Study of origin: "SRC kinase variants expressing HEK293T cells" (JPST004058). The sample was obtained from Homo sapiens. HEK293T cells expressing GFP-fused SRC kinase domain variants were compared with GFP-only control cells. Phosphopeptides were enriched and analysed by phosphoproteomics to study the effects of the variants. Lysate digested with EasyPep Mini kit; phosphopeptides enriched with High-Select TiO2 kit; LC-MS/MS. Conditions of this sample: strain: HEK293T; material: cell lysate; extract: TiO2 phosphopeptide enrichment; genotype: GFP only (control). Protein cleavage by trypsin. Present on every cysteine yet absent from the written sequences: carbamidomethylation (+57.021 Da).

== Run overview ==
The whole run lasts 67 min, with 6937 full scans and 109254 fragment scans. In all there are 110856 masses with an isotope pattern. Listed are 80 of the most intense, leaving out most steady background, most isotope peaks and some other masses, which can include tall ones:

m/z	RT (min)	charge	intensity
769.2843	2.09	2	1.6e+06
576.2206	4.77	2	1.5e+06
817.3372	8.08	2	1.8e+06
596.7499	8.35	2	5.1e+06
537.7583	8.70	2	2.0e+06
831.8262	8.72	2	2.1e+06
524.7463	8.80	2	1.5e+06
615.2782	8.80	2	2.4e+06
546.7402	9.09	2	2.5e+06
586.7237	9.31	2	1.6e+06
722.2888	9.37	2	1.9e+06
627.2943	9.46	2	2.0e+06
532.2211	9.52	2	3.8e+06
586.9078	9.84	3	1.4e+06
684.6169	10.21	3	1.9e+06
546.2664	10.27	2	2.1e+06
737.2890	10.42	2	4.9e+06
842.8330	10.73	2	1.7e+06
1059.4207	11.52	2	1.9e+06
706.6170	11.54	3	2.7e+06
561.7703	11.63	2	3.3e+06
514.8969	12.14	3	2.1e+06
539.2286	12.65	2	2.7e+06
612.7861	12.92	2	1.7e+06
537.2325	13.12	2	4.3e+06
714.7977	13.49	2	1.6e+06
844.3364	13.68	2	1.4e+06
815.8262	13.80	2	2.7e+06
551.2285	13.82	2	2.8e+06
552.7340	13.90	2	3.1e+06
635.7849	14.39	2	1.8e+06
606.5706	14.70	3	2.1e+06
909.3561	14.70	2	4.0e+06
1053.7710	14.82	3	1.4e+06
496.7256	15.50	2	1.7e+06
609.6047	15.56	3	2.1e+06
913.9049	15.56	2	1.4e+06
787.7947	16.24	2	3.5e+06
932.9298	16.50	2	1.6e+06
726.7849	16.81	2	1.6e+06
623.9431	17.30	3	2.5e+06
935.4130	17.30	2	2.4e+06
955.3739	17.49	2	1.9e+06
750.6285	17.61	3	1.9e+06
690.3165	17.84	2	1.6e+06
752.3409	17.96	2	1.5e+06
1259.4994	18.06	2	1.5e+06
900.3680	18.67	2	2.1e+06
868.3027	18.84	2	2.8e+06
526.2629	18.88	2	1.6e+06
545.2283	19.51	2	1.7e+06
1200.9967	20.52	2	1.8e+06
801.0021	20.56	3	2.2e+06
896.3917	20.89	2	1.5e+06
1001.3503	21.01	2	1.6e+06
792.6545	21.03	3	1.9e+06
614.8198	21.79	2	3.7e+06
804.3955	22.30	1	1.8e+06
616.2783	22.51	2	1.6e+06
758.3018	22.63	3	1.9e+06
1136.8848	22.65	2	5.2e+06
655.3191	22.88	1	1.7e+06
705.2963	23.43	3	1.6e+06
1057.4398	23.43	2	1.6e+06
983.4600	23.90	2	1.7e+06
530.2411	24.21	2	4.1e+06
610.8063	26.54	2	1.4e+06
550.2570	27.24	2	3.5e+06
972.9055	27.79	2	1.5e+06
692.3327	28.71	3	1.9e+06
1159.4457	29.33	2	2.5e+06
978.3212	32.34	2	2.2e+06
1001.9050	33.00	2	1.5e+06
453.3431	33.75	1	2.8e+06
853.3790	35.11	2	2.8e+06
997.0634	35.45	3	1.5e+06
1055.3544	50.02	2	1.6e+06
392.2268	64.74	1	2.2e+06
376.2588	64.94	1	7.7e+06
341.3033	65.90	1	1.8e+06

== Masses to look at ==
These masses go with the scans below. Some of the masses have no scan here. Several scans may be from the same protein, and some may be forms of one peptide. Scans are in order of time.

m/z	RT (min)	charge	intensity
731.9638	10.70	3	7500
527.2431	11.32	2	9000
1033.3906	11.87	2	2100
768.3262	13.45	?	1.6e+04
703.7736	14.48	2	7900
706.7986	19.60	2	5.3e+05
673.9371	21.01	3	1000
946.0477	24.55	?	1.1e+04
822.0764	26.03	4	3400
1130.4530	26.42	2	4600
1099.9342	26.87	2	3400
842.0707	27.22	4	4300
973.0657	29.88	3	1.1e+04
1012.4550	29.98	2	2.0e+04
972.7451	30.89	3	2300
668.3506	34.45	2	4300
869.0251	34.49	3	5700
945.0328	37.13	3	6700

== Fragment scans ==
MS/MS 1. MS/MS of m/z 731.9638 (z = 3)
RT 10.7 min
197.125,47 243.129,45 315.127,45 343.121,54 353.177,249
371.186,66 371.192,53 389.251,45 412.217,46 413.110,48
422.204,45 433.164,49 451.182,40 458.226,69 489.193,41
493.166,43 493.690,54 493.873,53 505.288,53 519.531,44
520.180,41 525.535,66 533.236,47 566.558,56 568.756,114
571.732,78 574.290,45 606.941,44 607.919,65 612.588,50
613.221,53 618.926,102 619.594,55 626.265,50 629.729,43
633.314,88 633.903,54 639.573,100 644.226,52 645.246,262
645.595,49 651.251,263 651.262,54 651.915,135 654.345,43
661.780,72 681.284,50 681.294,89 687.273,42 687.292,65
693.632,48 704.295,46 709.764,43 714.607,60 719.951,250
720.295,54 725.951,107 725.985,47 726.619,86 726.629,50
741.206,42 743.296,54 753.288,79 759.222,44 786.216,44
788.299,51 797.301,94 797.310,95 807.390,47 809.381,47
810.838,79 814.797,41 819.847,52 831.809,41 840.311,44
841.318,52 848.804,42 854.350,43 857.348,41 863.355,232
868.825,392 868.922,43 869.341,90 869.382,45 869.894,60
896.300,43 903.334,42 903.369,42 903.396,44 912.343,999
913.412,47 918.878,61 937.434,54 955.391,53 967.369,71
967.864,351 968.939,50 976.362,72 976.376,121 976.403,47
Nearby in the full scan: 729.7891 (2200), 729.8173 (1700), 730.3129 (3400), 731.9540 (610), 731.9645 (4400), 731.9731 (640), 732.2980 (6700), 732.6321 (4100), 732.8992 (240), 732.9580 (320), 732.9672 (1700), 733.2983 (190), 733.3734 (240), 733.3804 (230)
Assigned peaks:
389.251,y3 +NKK
633.314,y5 +ED
807.390,y7 +SS
533.236,y9++ +EE
568.756,y10++ +A
626.265,y11++ +D
709.764,y12++ +S(+79.97)
753.288,y13++ +S
840.311,y15++ +SS
868.825,y16++ +G
912.343,y17++ +S
976.376,y18++ +Q
651.251,y18+++
243.129,b2 +EI
371.192,b3 +Q
458.226,b4 +S
704.295,y13-H3PO4++
788.299,y14-NH3++
831.809,y15-NH3++
819.847,y16-H3PO4++
863.355,y17-H3PO4++
903.334,y17-H2O++
967.369,y18-H2O++
967.864,y18-NH3++
353.177,b3-H2O
725.951,p-H2O+++
Leading candidate: EIQSGSSSS(+79.97)DAEESSEDNKK (prob. 0.60); EIQSGSSS(+79.97)SDAEESSEDNKK (prob. 0.30)
The fragments leave the site open.
Protein: Transcriptional regulator ATRX (ATRX, P46100)

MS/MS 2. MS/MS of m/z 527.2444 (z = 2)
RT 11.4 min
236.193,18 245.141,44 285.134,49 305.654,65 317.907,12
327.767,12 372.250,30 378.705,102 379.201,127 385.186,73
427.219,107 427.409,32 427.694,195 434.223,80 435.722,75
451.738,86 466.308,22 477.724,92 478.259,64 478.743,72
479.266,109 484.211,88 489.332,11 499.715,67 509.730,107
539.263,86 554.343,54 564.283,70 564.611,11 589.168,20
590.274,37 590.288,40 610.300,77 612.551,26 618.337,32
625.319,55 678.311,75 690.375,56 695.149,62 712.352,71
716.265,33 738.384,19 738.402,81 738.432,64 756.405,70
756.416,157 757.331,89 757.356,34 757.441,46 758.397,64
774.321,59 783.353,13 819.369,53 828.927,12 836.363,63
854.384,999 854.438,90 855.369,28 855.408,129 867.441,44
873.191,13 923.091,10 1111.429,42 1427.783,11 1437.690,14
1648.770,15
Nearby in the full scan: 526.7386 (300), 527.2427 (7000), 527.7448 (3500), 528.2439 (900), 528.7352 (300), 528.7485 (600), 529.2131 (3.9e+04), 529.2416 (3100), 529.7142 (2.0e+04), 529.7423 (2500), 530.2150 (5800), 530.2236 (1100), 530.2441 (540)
Assigned peaks:
539.263,y4
757.331,y6 +SM
854.384,y7 +P
427.694,y7++
756.405,y7-H3PO4
836.363,y7-H2O
378.705,y7-H3PO4++
478.259,p-H3PO4++
Leading candidate: AQPSMS(+79.97)PKK (prob. 0.90)
Protein: Cytoplasmic 60S subunit biogenesis factor ZNF622 (ZNF622, Q969S3)

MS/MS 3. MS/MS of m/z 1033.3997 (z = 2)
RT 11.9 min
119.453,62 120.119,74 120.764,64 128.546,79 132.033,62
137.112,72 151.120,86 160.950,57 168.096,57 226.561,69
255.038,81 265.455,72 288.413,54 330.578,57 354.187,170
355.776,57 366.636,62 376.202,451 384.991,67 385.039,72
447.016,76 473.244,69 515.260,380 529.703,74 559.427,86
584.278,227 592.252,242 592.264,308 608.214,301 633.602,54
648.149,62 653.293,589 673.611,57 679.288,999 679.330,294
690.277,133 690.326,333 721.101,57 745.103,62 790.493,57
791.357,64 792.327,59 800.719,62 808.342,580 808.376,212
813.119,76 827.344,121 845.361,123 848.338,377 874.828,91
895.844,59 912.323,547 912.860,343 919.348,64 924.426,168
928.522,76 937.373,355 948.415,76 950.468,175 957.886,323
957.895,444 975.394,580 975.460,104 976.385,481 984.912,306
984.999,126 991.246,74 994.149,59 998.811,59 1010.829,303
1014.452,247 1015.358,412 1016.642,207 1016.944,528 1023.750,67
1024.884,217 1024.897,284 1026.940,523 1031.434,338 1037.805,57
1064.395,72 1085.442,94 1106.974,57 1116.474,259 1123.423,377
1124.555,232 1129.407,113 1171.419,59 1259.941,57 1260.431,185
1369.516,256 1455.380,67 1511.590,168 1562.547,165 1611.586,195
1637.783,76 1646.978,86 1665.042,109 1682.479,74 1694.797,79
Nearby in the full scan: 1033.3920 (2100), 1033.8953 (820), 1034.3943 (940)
Assigned peaks:
592.252,y5
679.288,y6 +S
808.342,y7 +E
937.373,y8 +E
1123.423,y10 +DA
912.323,y17++
1129.407,b11
919.348,y8-H2O
1511.590,y15-NH3
584.278,b6-H3PO4
845.361,b9-H3PO4
1031.434,b11-H3PO4
1024.884,p-NH3++
Leading candidate: EIQS(+79.97)GSSSSDAEESSEDNK (prob. 0.35); EIQSGSS(+79.97)SSDAEESSEDNK (prob. 0.20); EIQSGS(+79.97)SSSDAEESSEDNK (prob. 0.15); EIQSGSSS(+79.97)SDAEESSEDNK (prob. 0.10)
The fragments leave the site open.
Protein: Transcriptional regulator ATRX (ATRX, P46100)

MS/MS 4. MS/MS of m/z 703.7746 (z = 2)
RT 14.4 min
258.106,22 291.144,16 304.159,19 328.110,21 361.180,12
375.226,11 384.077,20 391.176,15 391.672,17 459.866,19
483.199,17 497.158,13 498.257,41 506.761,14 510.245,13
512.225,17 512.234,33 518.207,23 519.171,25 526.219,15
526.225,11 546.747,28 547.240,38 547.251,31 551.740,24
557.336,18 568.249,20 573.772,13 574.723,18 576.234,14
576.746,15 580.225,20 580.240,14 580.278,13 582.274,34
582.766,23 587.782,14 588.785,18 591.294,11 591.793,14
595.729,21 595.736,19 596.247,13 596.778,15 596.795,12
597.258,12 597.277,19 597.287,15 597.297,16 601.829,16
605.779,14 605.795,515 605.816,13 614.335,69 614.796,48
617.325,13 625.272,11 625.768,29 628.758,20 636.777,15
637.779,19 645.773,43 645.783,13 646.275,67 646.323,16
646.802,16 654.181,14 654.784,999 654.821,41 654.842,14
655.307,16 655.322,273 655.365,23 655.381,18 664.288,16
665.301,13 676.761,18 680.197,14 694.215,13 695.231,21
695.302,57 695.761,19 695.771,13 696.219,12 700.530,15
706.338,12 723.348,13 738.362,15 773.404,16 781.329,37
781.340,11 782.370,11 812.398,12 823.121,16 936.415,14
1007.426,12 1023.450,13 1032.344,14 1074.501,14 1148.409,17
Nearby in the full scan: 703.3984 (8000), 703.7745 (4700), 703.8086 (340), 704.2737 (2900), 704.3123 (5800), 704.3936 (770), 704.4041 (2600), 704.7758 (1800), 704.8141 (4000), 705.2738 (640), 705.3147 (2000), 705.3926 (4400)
Assigned peaks:
304.159,y2 +ER
361.180,y3 +G
614.335,y5 +PR
781.340,y6 +S(+79.97)
391.176,y6++
1023.450,y8 +LE
512.234,y8++
595.736,y9++ +S(+79.97)
384.077,b3 +SES(+79.97)
497.158,b4 +L
597.297,y5-NH3
812.398,y7-H3PO4
546.747,y9-H3PO4++
695.231,b6-H3PO4
654.784,p-H3PO4++
547.251,y9-H3PO4++ M+1
Leading candidate: SES(+79.97)LES(+79.97)PRGER (prob. 0.50); S(+79.97)ESLES(+79.97)PRGER (prob. 0.45)
The fragments leave the site open.
Protein: Rho guanine nucleotide exchange factor 2 (ARHGEF2, Q92974)

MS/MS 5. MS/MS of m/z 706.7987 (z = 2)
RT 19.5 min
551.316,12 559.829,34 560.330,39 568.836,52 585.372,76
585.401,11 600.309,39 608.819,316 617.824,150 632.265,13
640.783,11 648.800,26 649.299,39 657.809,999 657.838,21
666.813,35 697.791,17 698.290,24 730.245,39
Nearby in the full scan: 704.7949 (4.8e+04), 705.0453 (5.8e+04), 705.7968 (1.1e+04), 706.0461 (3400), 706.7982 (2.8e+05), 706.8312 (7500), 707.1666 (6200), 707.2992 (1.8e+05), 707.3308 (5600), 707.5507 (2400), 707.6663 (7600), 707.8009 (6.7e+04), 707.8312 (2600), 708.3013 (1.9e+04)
Assigned peaks:
657.809,p-H3PO4++
697.791,p-H2O++
698.290,p-NH3++
Leading candidate: S(+79.97)QRSHGGPALS(+79.97)R (prob. 0.30); SQRS(+79.97)HGGPALS(+79.97)R (prob. 0.20); S(+79.97)QRS(+79.97)HGGPALSR (prob. 0.10)
The fragments leave the site open.
Protein: Diacylglycerol O-acyltransferase 2 (DGAT2, Q96PD7), if the peptide is right

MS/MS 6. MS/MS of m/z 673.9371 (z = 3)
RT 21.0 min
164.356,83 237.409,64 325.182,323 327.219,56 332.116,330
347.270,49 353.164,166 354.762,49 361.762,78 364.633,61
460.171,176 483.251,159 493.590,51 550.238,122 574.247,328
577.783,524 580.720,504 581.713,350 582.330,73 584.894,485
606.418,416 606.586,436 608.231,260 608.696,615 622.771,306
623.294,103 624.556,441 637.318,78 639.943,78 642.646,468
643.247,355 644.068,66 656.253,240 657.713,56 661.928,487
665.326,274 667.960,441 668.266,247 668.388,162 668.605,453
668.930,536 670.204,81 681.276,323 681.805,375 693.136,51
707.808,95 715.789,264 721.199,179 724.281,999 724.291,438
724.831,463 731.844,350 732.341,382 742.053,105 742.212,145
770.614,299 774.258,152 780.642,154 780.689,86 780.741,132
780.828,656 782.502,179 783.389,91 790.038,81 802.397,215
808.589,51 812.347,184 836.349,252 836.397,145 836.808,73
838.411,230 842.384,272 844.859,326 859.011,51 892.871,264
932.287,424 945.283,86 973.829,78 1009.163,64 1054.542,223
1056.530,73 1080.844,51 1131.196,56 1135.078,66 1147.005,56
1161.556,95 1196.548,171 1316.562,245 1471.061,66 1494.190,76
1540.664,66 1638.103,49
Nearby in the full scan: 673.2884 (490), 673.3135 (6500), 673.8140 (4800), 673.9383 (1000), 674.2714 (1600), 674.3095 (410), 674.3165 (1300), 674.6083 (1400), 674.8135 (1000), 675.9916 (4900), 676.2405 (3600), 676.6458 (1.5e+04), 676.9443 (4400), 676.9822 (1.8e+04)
Assigned peaks:
550.238,y4
774.258,y6 +S(+79.97)G
580.720,y9++ +DRD
724.281,y12++ +SSL
780.828,y13++ +L
844.859,y14++ +Q
606.586,y15+++ +E
460.171,b4
731.844,y13-H3PO4++
836.349,y14-NH3++
643.247,b6-NH3
842.384,b8-H2O
668.266,p-NH3+++
668.605,p-NH3+++ M+1
732.341,y13-H3PO4++ M+1
Leading candidate: SDEQLSSLDRDS(+79.97)GQCSR (prob. 0.45); SDEQLSSLDRDSGQCS(+79.97)R (prob. 0.40)
The fragments leave the site open.
Protein: Rap guanine nucleotide exchange factor 1 (RAPGEF1, Q13905)

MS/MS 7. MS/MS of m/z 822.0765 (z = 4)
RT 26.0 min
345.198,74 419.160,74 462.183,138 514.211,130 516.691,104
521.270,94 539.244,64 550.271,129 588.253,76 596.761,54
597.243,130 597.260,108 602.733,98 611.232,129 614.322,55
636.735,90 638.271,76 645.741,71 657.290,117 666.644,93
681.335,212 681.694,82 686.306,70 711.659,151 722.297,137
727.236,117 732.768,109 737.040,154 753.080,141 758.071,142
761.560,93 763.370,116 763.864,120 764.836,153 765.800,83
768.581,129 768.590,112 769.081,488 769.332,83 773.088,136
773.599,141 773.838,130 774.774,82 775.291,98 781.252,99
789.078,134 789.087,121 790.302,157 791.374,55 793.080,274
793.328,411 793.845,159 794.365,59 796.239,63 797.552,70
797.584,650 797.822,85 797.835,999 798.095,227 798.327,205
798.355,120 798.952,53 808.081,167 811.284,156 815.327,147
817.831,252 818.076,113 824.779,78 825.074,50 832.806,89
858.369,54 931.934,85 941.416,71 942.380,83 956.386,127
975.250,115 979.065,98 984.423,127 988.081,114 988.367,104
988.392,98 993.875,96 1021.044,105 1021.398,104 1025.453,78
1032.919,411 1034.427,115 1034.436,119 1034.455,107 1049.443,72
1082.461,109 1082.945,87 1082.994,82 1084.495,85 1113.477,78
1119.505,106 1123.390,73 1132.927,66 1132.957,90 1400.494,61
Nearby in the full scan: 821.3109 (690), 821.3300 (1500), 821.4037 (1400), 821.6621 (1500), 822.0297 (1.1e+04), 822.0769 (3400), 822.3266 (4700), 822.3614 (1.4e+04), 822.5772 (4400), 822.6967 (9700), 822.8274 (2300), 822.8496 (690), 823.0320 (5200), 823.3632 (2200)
Assigned peaks:
681.335,y11++
1032.919,y16++
1082.461,y17++ +V
1132.957,y18++ +T
638.271,b5
611.232,b10++
1123.390,b18++
614.322,y5-H2O
793.845,y12-H2O++
345.198,b3-H2O
462.183,b8-H3PO4++
645.741,b11-H2O++
774.774,b13-H2O++
775.291,b13-NH3++
832.806,b14-NH3++
797.584,p-H3PO4++++
817.831,p-NH3++++
797.835,p-H3PO4++++ M+1
818.076,p-NH3++++ M+1
Leading candidate: KPHDCES(+79.97)STVSEEDY(+79.97)FSSHRDELQSR (prob. 0.15); KPHDCESS(+79.97)TVSEEDY(+79.97)FSSHRDELQSR (prob. 0.15); KPHDCES(+79.97)STVS(+79.97)EEDYFSSHRDELQSR (prob. 0.05); KPHDCESS(+79.97)TVS(+79.97)EEDYFSSHRDELQSR (prob. 0.05)
The fragments leave the site open.
Protein: Protein FAM83D (FAM83D, Q9H4H8), if the peptide is right

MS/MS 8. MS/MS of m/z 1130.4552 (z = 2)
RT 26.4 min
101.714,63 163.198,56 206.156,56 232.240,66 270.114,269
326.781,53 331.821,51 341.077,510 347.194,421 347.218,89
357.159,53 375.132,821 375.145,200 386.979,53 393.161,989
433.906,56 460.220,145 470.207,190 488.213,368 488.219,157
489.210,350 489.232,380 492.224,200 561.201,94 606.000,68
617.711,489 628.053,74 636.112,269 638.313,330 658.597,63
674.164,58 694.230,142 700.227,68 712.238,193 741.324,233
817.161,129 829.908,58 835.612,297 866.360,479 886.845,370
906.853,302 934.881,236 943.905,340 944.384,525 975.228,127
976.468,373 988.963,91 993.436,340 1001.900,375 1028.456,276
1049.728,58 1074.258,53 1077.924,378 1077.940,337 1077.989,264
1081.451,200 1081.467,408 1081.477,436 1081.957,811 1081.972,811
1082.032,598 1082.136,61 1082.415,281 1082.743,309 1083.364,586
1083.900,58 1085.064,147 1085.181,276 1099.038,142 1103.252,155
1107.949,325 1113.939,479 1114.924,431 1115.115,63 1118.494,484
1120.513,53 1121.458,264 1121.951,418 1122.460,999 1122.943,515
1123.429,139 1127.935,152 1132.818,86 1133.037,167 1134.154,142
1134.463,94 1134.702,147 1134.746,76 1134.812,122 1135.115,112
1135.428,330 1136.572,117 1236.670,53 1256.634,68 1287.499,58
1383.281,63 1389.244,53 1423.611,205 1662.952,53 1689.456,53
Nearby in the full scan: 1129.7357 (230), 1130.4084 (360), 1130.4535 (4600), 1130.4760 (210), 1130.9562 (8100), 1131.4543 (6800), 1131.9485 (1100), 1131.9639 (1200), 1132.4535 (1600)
Assigned peaks:
393.161,y4
492.224,y5 +V
886.845,y16++
375.132,b3 +MQD
488.219,b4 +I
944.384,b8
1077.924,b19++
375.145,y4-H2O
934.881,y17-NH3++
470.207,b4-H2O
460.220,a4
1081.467,p-H3PO4++
1121.458,p-H2O++
1121.951,p-NH3++
1081.972,p-H3PO4++ M+1
1122.460,p-NH3++ M+1
Leading candidate: MQDIPEETES(+79.97)RDGEAVASES (prob. 0.70); MQDIPEET(+79.97)ESRDGEAVASES (prob. 0.20)
The fragments leave the site open.
Protein: Rho guanine nucleotide exchange factor 2 (ARHGEF2, Q92974)

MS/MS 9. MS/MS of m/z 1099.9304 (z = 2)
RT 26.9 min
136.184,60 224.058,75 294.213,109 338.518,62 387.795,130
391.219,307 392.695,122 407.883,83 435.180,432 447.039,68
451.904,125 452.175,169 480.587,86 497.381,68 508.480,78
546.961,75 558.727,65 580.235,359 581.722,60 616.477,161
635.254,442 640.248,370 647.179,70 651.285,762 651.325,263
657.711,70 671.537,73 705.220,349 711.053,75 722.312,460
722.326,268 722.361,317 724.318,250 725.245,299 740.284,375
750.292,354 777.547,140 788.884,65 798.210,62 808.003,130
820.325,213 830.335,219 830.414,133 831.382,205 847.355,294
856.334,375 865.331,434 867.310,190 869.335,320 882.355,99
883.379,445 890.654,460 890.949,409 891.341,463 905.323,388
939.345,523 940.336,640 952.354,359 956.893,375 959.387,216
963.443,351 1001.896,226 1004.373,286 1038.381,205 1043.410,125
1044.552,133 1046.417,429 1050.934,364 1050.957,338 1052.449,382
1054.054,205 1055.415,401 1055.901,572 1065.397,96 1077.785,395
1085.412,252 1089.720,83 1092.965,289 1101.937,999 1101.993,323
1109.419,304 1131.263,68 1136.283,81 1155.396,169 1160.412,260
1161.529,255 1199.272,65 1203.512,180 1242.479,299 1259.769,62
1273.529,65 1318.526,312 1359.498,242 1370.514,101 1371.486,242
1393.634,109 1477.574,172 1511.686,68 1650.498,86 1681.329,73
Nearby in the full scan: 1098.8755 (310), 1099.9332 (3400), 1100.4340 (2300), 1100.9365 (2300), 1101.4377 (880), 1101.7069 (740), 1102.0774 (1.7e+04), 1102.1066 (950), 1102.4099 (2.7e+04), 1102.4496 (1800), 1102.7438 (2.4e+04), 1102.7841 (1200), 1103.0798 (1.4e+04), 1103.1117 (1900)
Assigned peaks:
391.219,y4
1477.574,y14
452.175,b5
580.235,b6 +Q
651.285,b7 +A
722.312,b8 +A
882.355,b9 +C
1242.479,b13
1370.514,b14 +Q
865.331,b9-NH3
952.354,b10-NH3
1050.934,p-H3PO4++
Leading candidate: GGSYSQAACSDSAQGS(+79.97)DVSLTA (prob. 0.80)
Protein: HLA class I histocompatibility antigen, B alpha chain (HLA-B, P01889), if the peptide is right

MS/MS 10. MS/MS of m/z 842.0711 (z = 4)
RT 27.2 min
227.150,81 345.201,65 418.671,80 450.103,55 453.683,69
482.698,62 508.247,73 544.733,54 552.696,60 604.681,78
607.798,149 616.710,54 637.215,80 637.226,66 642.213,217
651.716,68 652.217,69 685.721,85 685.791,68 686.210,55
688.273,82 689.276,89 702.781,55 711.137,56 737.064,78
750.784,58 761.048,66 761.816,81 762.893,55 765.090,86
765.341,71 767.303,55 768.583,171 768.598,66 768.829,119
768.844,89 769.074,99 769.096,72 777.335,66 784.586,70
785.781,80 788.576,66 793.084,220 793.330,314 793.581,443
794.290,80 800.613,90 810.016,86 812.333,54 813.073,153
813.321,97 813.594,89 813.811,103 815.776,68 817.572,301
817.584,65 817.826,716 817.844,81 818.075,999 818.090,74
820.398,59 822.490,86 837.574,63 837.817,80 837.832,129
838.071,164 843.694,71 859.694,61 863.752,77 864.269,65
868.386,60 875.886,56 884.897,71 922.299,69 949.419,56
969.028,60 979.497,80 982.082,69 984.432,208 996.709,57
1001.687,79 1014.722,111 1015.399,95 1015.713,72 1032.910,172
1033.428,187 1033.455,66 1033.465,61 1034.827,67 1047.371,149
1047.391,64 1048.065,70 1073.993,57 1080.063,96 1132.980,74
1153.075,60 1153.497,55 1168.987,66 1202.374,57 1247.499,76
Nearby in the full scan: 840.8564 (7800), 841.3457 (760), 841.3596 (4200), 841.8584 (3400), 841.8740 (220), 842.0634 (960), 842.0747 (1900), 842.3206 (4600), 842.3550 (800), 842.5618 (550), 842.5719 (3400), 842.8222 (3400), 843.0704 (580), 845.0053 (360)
Assigned peaks:
607.798,y10++
884.897,y14++
949.419,y15++ +E
1032.910,y16++ +S(+79.97)
1132.980,y18++ +TV
1001.687,y23+++
1047.371,y24+++ +H
785.781,y24++++
767.303,b6
1202.374,b9 +S(+79.97)S(+79.97)T
863.752,b13++
875.886,y14-H2O++
1033.465,y17-H3PO4++
345.201,b3-H2O
418.671,b7-H3PO4++
552.696,b9-H3PO4++
642.213,b10-H2O++
685.721,b11-H3PO4++
817.572,p-H3PO4++++
837.574,p-H2O++++
837.817,p-NH3++++
817.826,p-H3PO4++++ M+1
818.075,p-H3PO4++++ M+2
837.832,p-H2O++++ M+1
838.071,p-NH3++++ M+1
Leading candidate: KPHDCES(+79.97)S(+79.97)TVS(+79.97)EEDYFSSHRDELQSR (prob. 0.65); KPHDCES(+79.97)ST(+79.97)VS(+79.97)EEDYFSSHRDELQSR (prob. 0.10)
The fragments leave the site open.
Protein: Protein FAM83D (FAM83D, Q9H4H8), if the peptide is right

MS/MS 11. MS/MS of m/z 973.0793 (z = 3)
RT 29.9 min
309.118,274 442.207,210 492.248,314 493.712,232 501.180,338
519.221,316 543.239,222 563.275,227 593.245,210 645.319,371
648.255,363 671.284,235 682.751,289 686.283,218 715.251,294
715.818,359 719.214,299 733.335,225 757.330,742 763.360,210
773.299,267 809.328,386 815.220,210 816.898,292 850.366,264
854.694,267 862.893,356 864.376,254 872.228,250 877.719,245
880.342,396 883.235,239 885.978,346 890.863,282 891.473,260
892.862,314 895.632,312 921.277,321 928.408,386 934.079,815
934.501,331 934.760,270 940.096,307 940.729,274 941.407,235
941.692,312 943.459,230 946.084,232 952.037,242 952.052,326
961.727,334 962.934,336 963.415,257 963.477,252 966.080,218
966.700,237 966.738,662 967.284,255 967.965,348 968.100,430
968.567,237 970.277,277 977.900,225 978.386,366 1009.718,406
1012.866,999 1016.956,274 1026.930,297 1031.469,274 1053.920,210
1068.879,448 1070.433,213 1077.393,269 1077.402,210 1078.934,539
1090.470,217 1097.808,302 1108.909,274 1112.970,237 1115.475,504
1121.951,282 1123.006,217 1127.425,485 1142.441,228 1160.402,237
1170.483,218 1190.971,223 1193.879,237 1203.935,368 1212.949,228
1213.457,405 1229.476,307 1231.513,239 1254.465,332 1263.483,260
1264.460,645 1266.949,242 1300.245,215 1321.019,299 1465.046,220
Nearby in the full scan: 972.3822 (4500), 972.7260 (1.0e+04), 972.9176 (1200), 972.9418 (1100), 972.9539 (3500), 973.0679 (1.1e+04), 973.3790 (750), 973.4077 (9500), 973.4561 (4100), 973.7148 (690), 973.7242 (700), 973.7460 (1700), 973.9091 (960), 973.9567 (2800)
Assigned peaks: -
Leading candidate: no peptide assigned

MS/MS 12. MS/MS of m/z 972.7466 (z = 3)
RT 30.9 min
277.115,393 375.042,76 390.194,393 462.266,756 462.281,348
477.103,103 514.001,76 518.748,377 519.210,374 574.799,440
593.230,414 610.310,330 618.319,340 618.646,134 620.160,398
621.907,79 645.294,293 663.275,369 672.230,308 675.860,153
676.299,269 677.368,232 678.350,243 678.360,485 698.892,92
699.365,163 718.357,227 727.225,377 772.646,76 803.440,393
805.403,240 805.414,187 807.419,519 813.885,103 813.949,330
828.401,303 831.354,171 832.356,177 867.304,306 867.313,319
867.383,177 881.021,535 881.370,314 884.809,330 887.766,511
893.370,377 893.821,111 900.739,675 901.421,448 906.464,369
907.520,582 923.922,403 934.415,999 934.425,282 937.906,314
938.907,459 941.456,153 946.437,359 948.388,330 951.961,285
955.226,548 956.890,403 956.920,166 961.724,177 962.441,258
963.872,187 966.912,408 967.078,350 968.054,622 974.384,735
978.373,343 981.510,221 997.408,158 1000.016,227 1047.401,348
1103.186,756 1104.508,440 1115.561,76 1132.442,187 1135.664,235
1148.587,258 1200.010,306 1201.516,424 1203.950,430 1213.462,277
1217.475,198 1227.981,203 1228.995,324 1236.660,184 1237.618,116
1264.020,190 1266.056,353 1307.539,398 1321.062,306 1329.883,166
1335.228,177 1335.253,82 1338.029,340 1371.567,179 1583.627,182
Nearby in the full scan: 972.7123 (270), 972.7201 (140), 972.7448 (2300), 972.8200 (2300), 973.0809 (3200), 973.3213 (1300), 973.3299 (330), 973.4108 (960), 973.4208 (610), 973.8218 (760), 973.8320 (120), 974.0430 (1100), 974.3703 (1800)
Assigned peaks:
462.266,y4
677.368,y6 +SQ
805.414,y7 +Q
906.464,y8 +T
1148.587,y10 +LE
574.799,y10++
618.319,y11++ +S
937.906,y17++
1264.020,y23++
1307.539,y24++ +S
519.210,b5
831.354,b9-H3PO4
1583.627,b16-H3PO4
967.078,p-NH3+++
832.356,b9-H3PO4 M+1
Leading candidate: SQSSEGVS(+79.97)SLSSS(+79.97)PSNSLETQSQSLSR (prob. 0.10); S(+79.97)QSSEGVSSLSSS(+79.97)PSNSLETQSQSLSR (prob. 0.05); SQSSEGVS(+79.97)SLSSSPSNS(+79.97)LETQSQSLSR (prob. 0.05); SQSSEGVSSLSSS(+79.97)PSNS(+79.97)LETQSQSLSR (prob. 0.05)
The fragments leave the site open.
Protein: Ubiquitin conjugation factor E4 B (UBE4B, O95155), if the peptide is right

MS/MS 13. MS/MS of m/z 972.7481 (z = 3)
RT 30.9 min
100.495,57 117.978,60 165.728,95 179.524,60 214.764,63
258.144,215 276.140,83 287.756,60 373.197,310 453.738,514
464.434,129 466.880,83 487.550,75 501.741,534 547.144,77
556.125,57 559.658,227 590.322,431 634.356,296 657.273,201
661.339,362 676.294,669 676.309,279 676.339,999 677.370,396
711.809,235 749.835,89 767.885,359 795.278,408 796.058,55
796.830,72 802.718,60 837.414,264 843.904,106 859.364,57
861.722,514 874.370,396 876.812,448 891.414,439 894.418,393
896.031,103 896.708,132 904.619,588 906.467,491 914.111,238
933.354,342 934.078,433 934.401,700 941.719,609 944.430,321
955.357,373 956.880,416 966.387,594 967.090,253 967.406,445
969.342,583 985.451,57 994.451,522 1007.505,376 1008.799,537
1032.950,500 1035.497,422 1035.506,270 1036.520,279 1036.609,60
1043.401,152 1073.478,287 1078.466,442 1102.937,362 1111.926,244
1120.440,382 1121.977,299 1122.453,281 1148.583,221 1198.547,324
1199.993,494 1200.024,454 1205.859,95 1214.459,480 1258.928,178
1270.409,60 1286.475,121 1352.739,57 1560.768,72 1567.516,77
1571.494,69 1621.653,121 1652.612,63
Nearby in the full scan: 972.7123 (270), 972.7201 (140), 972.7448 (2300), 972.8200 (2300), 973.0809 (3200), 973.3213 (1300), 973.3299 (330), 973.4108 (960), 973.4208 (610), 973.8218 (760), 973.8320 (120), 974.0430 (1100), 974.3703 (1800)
Assigned peaks:
590.322,y5
677.370,y6 +S
906.467,y8 +TQ
453.738,y8++
1035.506,y9 +E
1148.583,y10 +L
994.451,y18++
985.451,y18-H2O++
657.273,b7-H3PO4
944.430,b10-H3PO4
Leading candidate: S(+79.97)QSSEGVSSLSSS(+79.97)PSNSLETQSQSLSR (prob. 0.25); S(+79.97)QSSEGVSSLSSSPSNS(+79.97)LETQSQSLSR (prob. 0.10); S(+79.97)QSSEGVSSLSSSPS(+79.97)NSLETQSQSLSR (prob. 0.10); S(+79.97)QSSEGVSSLSS(+79.97)SPSNSLETQSQSLSR (prob. 0.05)
The fragments leave the site open.
Protein: Ubiquitin conjugation factor E4 B (UBE4B, O95155), if the peptide is right

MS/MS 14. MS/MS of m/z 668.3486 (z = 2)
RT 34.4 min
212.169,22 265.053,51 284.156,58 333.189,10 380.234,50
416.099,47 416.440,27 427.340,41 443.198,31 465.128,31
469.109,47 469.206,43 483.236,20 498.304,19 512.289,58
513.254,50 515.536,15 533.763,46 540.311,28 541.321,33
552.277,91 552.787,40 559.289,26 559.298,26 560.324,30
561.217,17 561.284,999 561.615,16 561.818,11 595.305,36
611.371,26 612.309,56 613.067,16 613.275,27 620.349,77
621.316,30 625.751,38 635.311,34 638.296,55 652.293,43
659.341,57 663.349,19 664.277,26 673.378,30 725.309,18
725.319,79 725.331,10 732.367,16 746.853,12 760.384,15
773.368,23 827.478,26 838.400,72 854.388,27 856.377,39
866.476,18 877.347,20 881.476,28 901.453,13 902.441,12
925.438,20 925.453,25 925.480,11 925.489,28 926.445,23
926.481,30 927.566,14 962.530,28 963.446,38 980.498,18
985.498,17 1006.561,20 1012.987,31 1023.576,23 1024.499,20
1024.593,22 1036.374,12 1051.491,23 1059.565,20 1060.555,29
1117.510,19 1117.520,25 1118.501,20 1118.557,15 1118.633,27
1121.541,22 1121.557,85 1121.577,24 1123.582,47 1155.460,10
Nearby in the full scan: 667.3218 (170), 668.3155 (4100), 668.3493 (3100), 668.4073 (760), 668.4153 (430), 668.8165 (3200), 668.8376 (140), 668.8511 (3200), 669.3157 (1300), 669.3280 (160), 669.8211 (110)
Assigned peaks:
638.296,y5
725.319,y6 +S
838.400,y7 +L
925.438,y8 +S
1024.499,y9 +V
1121.557,y10 +P
561.284,y10++
611.371,b6
540.311,y5-H3PO4
827.478,y8-H3PO4
1023.576,y10-H3PO4
512.289,y10-H3PO4++
552.277,y10-H2O++
881.476,b9-H3PO4
659.341,p-H2O++
Leading candidate: LTPVSLSNS(+79.97)PIK (prob. 0.98)
Protein: Transcriptional regulator ATRX (ATRX, P46100)

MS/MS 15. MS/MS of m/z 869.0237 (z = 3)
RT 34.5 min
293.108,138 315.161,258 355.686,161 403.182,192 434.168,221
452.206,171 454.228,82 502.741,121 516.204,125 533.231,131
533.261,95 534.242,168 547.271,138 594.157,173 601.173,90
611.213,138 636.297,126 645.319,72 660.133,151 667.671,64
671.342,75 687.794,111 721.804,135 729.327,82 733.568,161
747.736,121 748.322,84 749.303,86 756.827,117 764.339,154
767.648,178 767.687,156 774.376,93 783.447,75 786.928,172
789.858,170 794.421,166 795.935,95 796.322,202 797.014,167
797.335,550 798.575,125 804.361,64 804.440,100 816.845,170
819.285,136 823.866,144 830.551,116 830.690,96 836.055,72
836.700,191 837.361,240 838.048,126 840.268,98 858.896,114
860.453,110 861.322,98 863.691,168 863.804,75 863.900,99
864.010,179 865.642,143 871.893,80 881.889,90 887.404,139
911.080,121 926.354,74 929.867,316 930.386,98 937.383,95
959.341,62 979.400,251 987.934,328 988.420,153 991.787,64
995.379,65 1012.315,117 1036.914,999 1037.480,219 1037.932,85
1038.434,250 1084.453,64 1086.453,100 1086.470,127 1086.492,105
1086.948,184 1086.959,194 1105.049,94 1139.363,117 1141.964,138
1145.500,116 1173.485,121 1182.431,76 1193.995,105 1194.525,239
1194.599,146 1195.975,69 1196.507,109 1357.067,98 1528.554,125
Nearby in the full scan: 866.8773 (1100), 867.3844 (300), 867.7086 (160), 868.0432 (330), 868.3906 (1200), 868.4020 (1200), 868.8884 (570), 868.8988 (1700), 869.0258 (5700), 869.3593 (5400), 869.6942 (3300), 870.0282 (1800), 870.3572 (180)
Assigned peaks:
804.361,y6
929.867,y15++
979.400,y16++ +V
1036.914,y17++ +D
1086.453,y18++ +V
1193.995,y20++ +SQ
434.168,b4
533.231,b5 +V
1145.500,y9-H2O
987.934,y17-H3PO4++
1141.964,y19-NH3++
729.327,b7-H2O
1182.431,b11-NH3
1086.948,y18++ M+1
Leading candidate: SMSQVDVDS(+79.97)GIENMEVDENDRR (prob. 0.90)
Protein: Ubiquitin conjugation factor E4 B (UBE4B, O95155)

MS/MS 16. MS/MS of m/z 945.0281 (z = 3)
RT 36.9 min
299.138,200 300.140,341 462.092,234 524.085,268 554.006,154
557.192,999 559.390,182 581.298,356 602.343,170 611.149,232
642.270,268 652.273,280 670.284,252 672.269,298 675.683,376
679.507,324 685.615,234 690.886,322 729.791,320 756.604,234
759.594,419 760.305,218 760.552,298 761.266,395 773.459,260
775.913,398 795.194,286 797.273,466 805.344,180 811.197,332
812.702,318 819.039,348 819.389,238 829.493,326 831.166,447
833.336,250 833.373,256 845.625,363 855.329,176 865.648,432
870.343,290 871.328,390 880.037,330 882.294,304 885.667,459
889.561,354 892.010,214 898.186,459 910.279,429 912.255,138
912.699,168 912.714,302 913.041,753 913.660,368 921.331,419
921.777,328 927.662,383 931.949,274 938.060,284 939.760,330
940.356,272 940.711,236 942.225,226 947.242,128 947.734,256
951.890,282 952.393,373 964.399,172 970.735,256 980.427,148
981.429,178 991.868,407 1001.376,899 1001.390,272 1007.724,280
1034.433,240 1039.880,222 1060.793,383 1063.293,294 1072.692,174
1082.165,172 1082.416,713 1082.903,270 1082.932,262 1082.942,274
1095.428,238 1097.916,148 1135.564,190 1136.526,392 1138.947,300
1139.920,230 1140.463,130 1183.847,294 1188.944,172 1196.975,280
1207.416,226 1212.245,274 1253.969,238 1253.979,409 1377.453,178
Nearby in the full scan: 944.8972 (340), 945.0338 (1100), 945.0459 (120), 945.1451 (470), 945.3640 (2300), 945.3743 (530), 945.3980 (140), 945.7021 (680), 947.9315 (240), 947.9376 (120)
Assigned peaks:
1082.416,y17++
1138.947,y18++ +I
1253.979,y20++ +DD
557.192,b4
670.284,b5 +I
833.336,b6 +Y
1095.428,b8 +FD
1377.453,b10 +S(+79.97)D
951.890,y16-H3PO4++
991.868,y16-H2O++
652.273,b5-H2O
299.138,a2
805.344,a6
952.393,y16-H3PO4++ M+1
Leading candidate: YYDDIYFDS(+79.97)DS(+79.97)EDEDRAVQVTK (prob. 0.35); YYDDIYFDSDS(+79.97)EDEDRAVQVT(+79.97)K (prob. 0.35); YYDDIYFDS(+79.97)DSEDEDRAVQVT(+79.97)K (prob. 0.20)
The fragments leave the site open.
Protein: E2F-associated phosphoprotein (EAPP, Q56P03)

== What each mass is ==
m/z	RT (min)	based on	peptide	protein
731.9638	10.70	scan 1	EIQSGSSSS(+79.97)DAEESSEDNKK (site uncertain)	ATRX
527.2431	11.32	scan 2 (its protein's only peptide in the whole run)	AQPSMS(+79.97)PKK	ZNF622 (rests on one peptide)
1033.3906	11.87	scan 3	EIQS(+79.97)GSSSSDAEESSEDNK (site uncertain)	ATRX
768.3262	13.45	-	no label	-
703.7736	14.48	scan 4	SES(+79.97)LES(+79.97)PRGER (site uncertain)	ARHGEF2
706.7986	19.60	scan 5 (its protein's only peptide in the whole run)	S(+79.97)QRSHGGPALS(+79.97)R (only a guess)	DGAT2, if the peptide is right (rests on one peptide)
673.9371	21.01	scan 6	SDEQLSSLDRDS(+79.97)GQCSR (site uncertain)	RAPGEF1
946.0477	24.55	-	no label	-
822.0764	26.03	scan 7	KPHDCES(+79.97)STVSEEDY(+79.97)FSSHRDELQSR (only a guess)	FAM83D, if the peptide is right
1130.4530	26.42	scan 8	MQDIPEETES(+79.97)RDGEAVASES (site uncertain)	ARHGEF2
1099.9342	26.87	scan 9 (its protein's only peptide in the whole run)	GGSYSQAACSDSAQGS(+79.97)DVSLTA (uncertain)	HLA-B, if the peptide is right (rests on one peptide)
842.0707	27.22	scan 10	KPHDCES(+79.97)S(+79.97)TVS(+79.97)EEDYFSSHRDELQSR (uncertain)	FAM83D, if the peptide is right
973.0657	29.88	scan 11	no label	-
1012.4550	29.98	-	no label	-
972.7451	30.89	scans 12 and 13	S(+79.97)QSSEGVSSLSSS(+79.97)PSNSLETQSQSLSR (only a guess)	UBE4B, if the peptide is right
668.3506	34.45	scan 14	LTPVSLSNS(+79.97)PIK	ATRX
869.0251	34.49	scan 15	SMSQVDVDS(+79.97)GIENMEVDENDRR	UBE4B
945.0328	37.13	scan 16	YYDDIYFDS(+79.97)DS(+79.97)EDEDRAVQVTK (site uncertain)	EAPP

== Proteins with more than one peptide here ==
- Scans 1, 3 and 14: 3 peptides of Transcriptional regulator ATRX (ATRX, P46100). These scans cover residues 590-601 and 1148-1167 of its 2492 residues.
- Scans 4 and 8: 2 peptides of Rho guanine nucleotide exchange factor 2 (ARHGEF2, Q92974). These scans cover residues 643-653 and 967-986 of its 986 residues.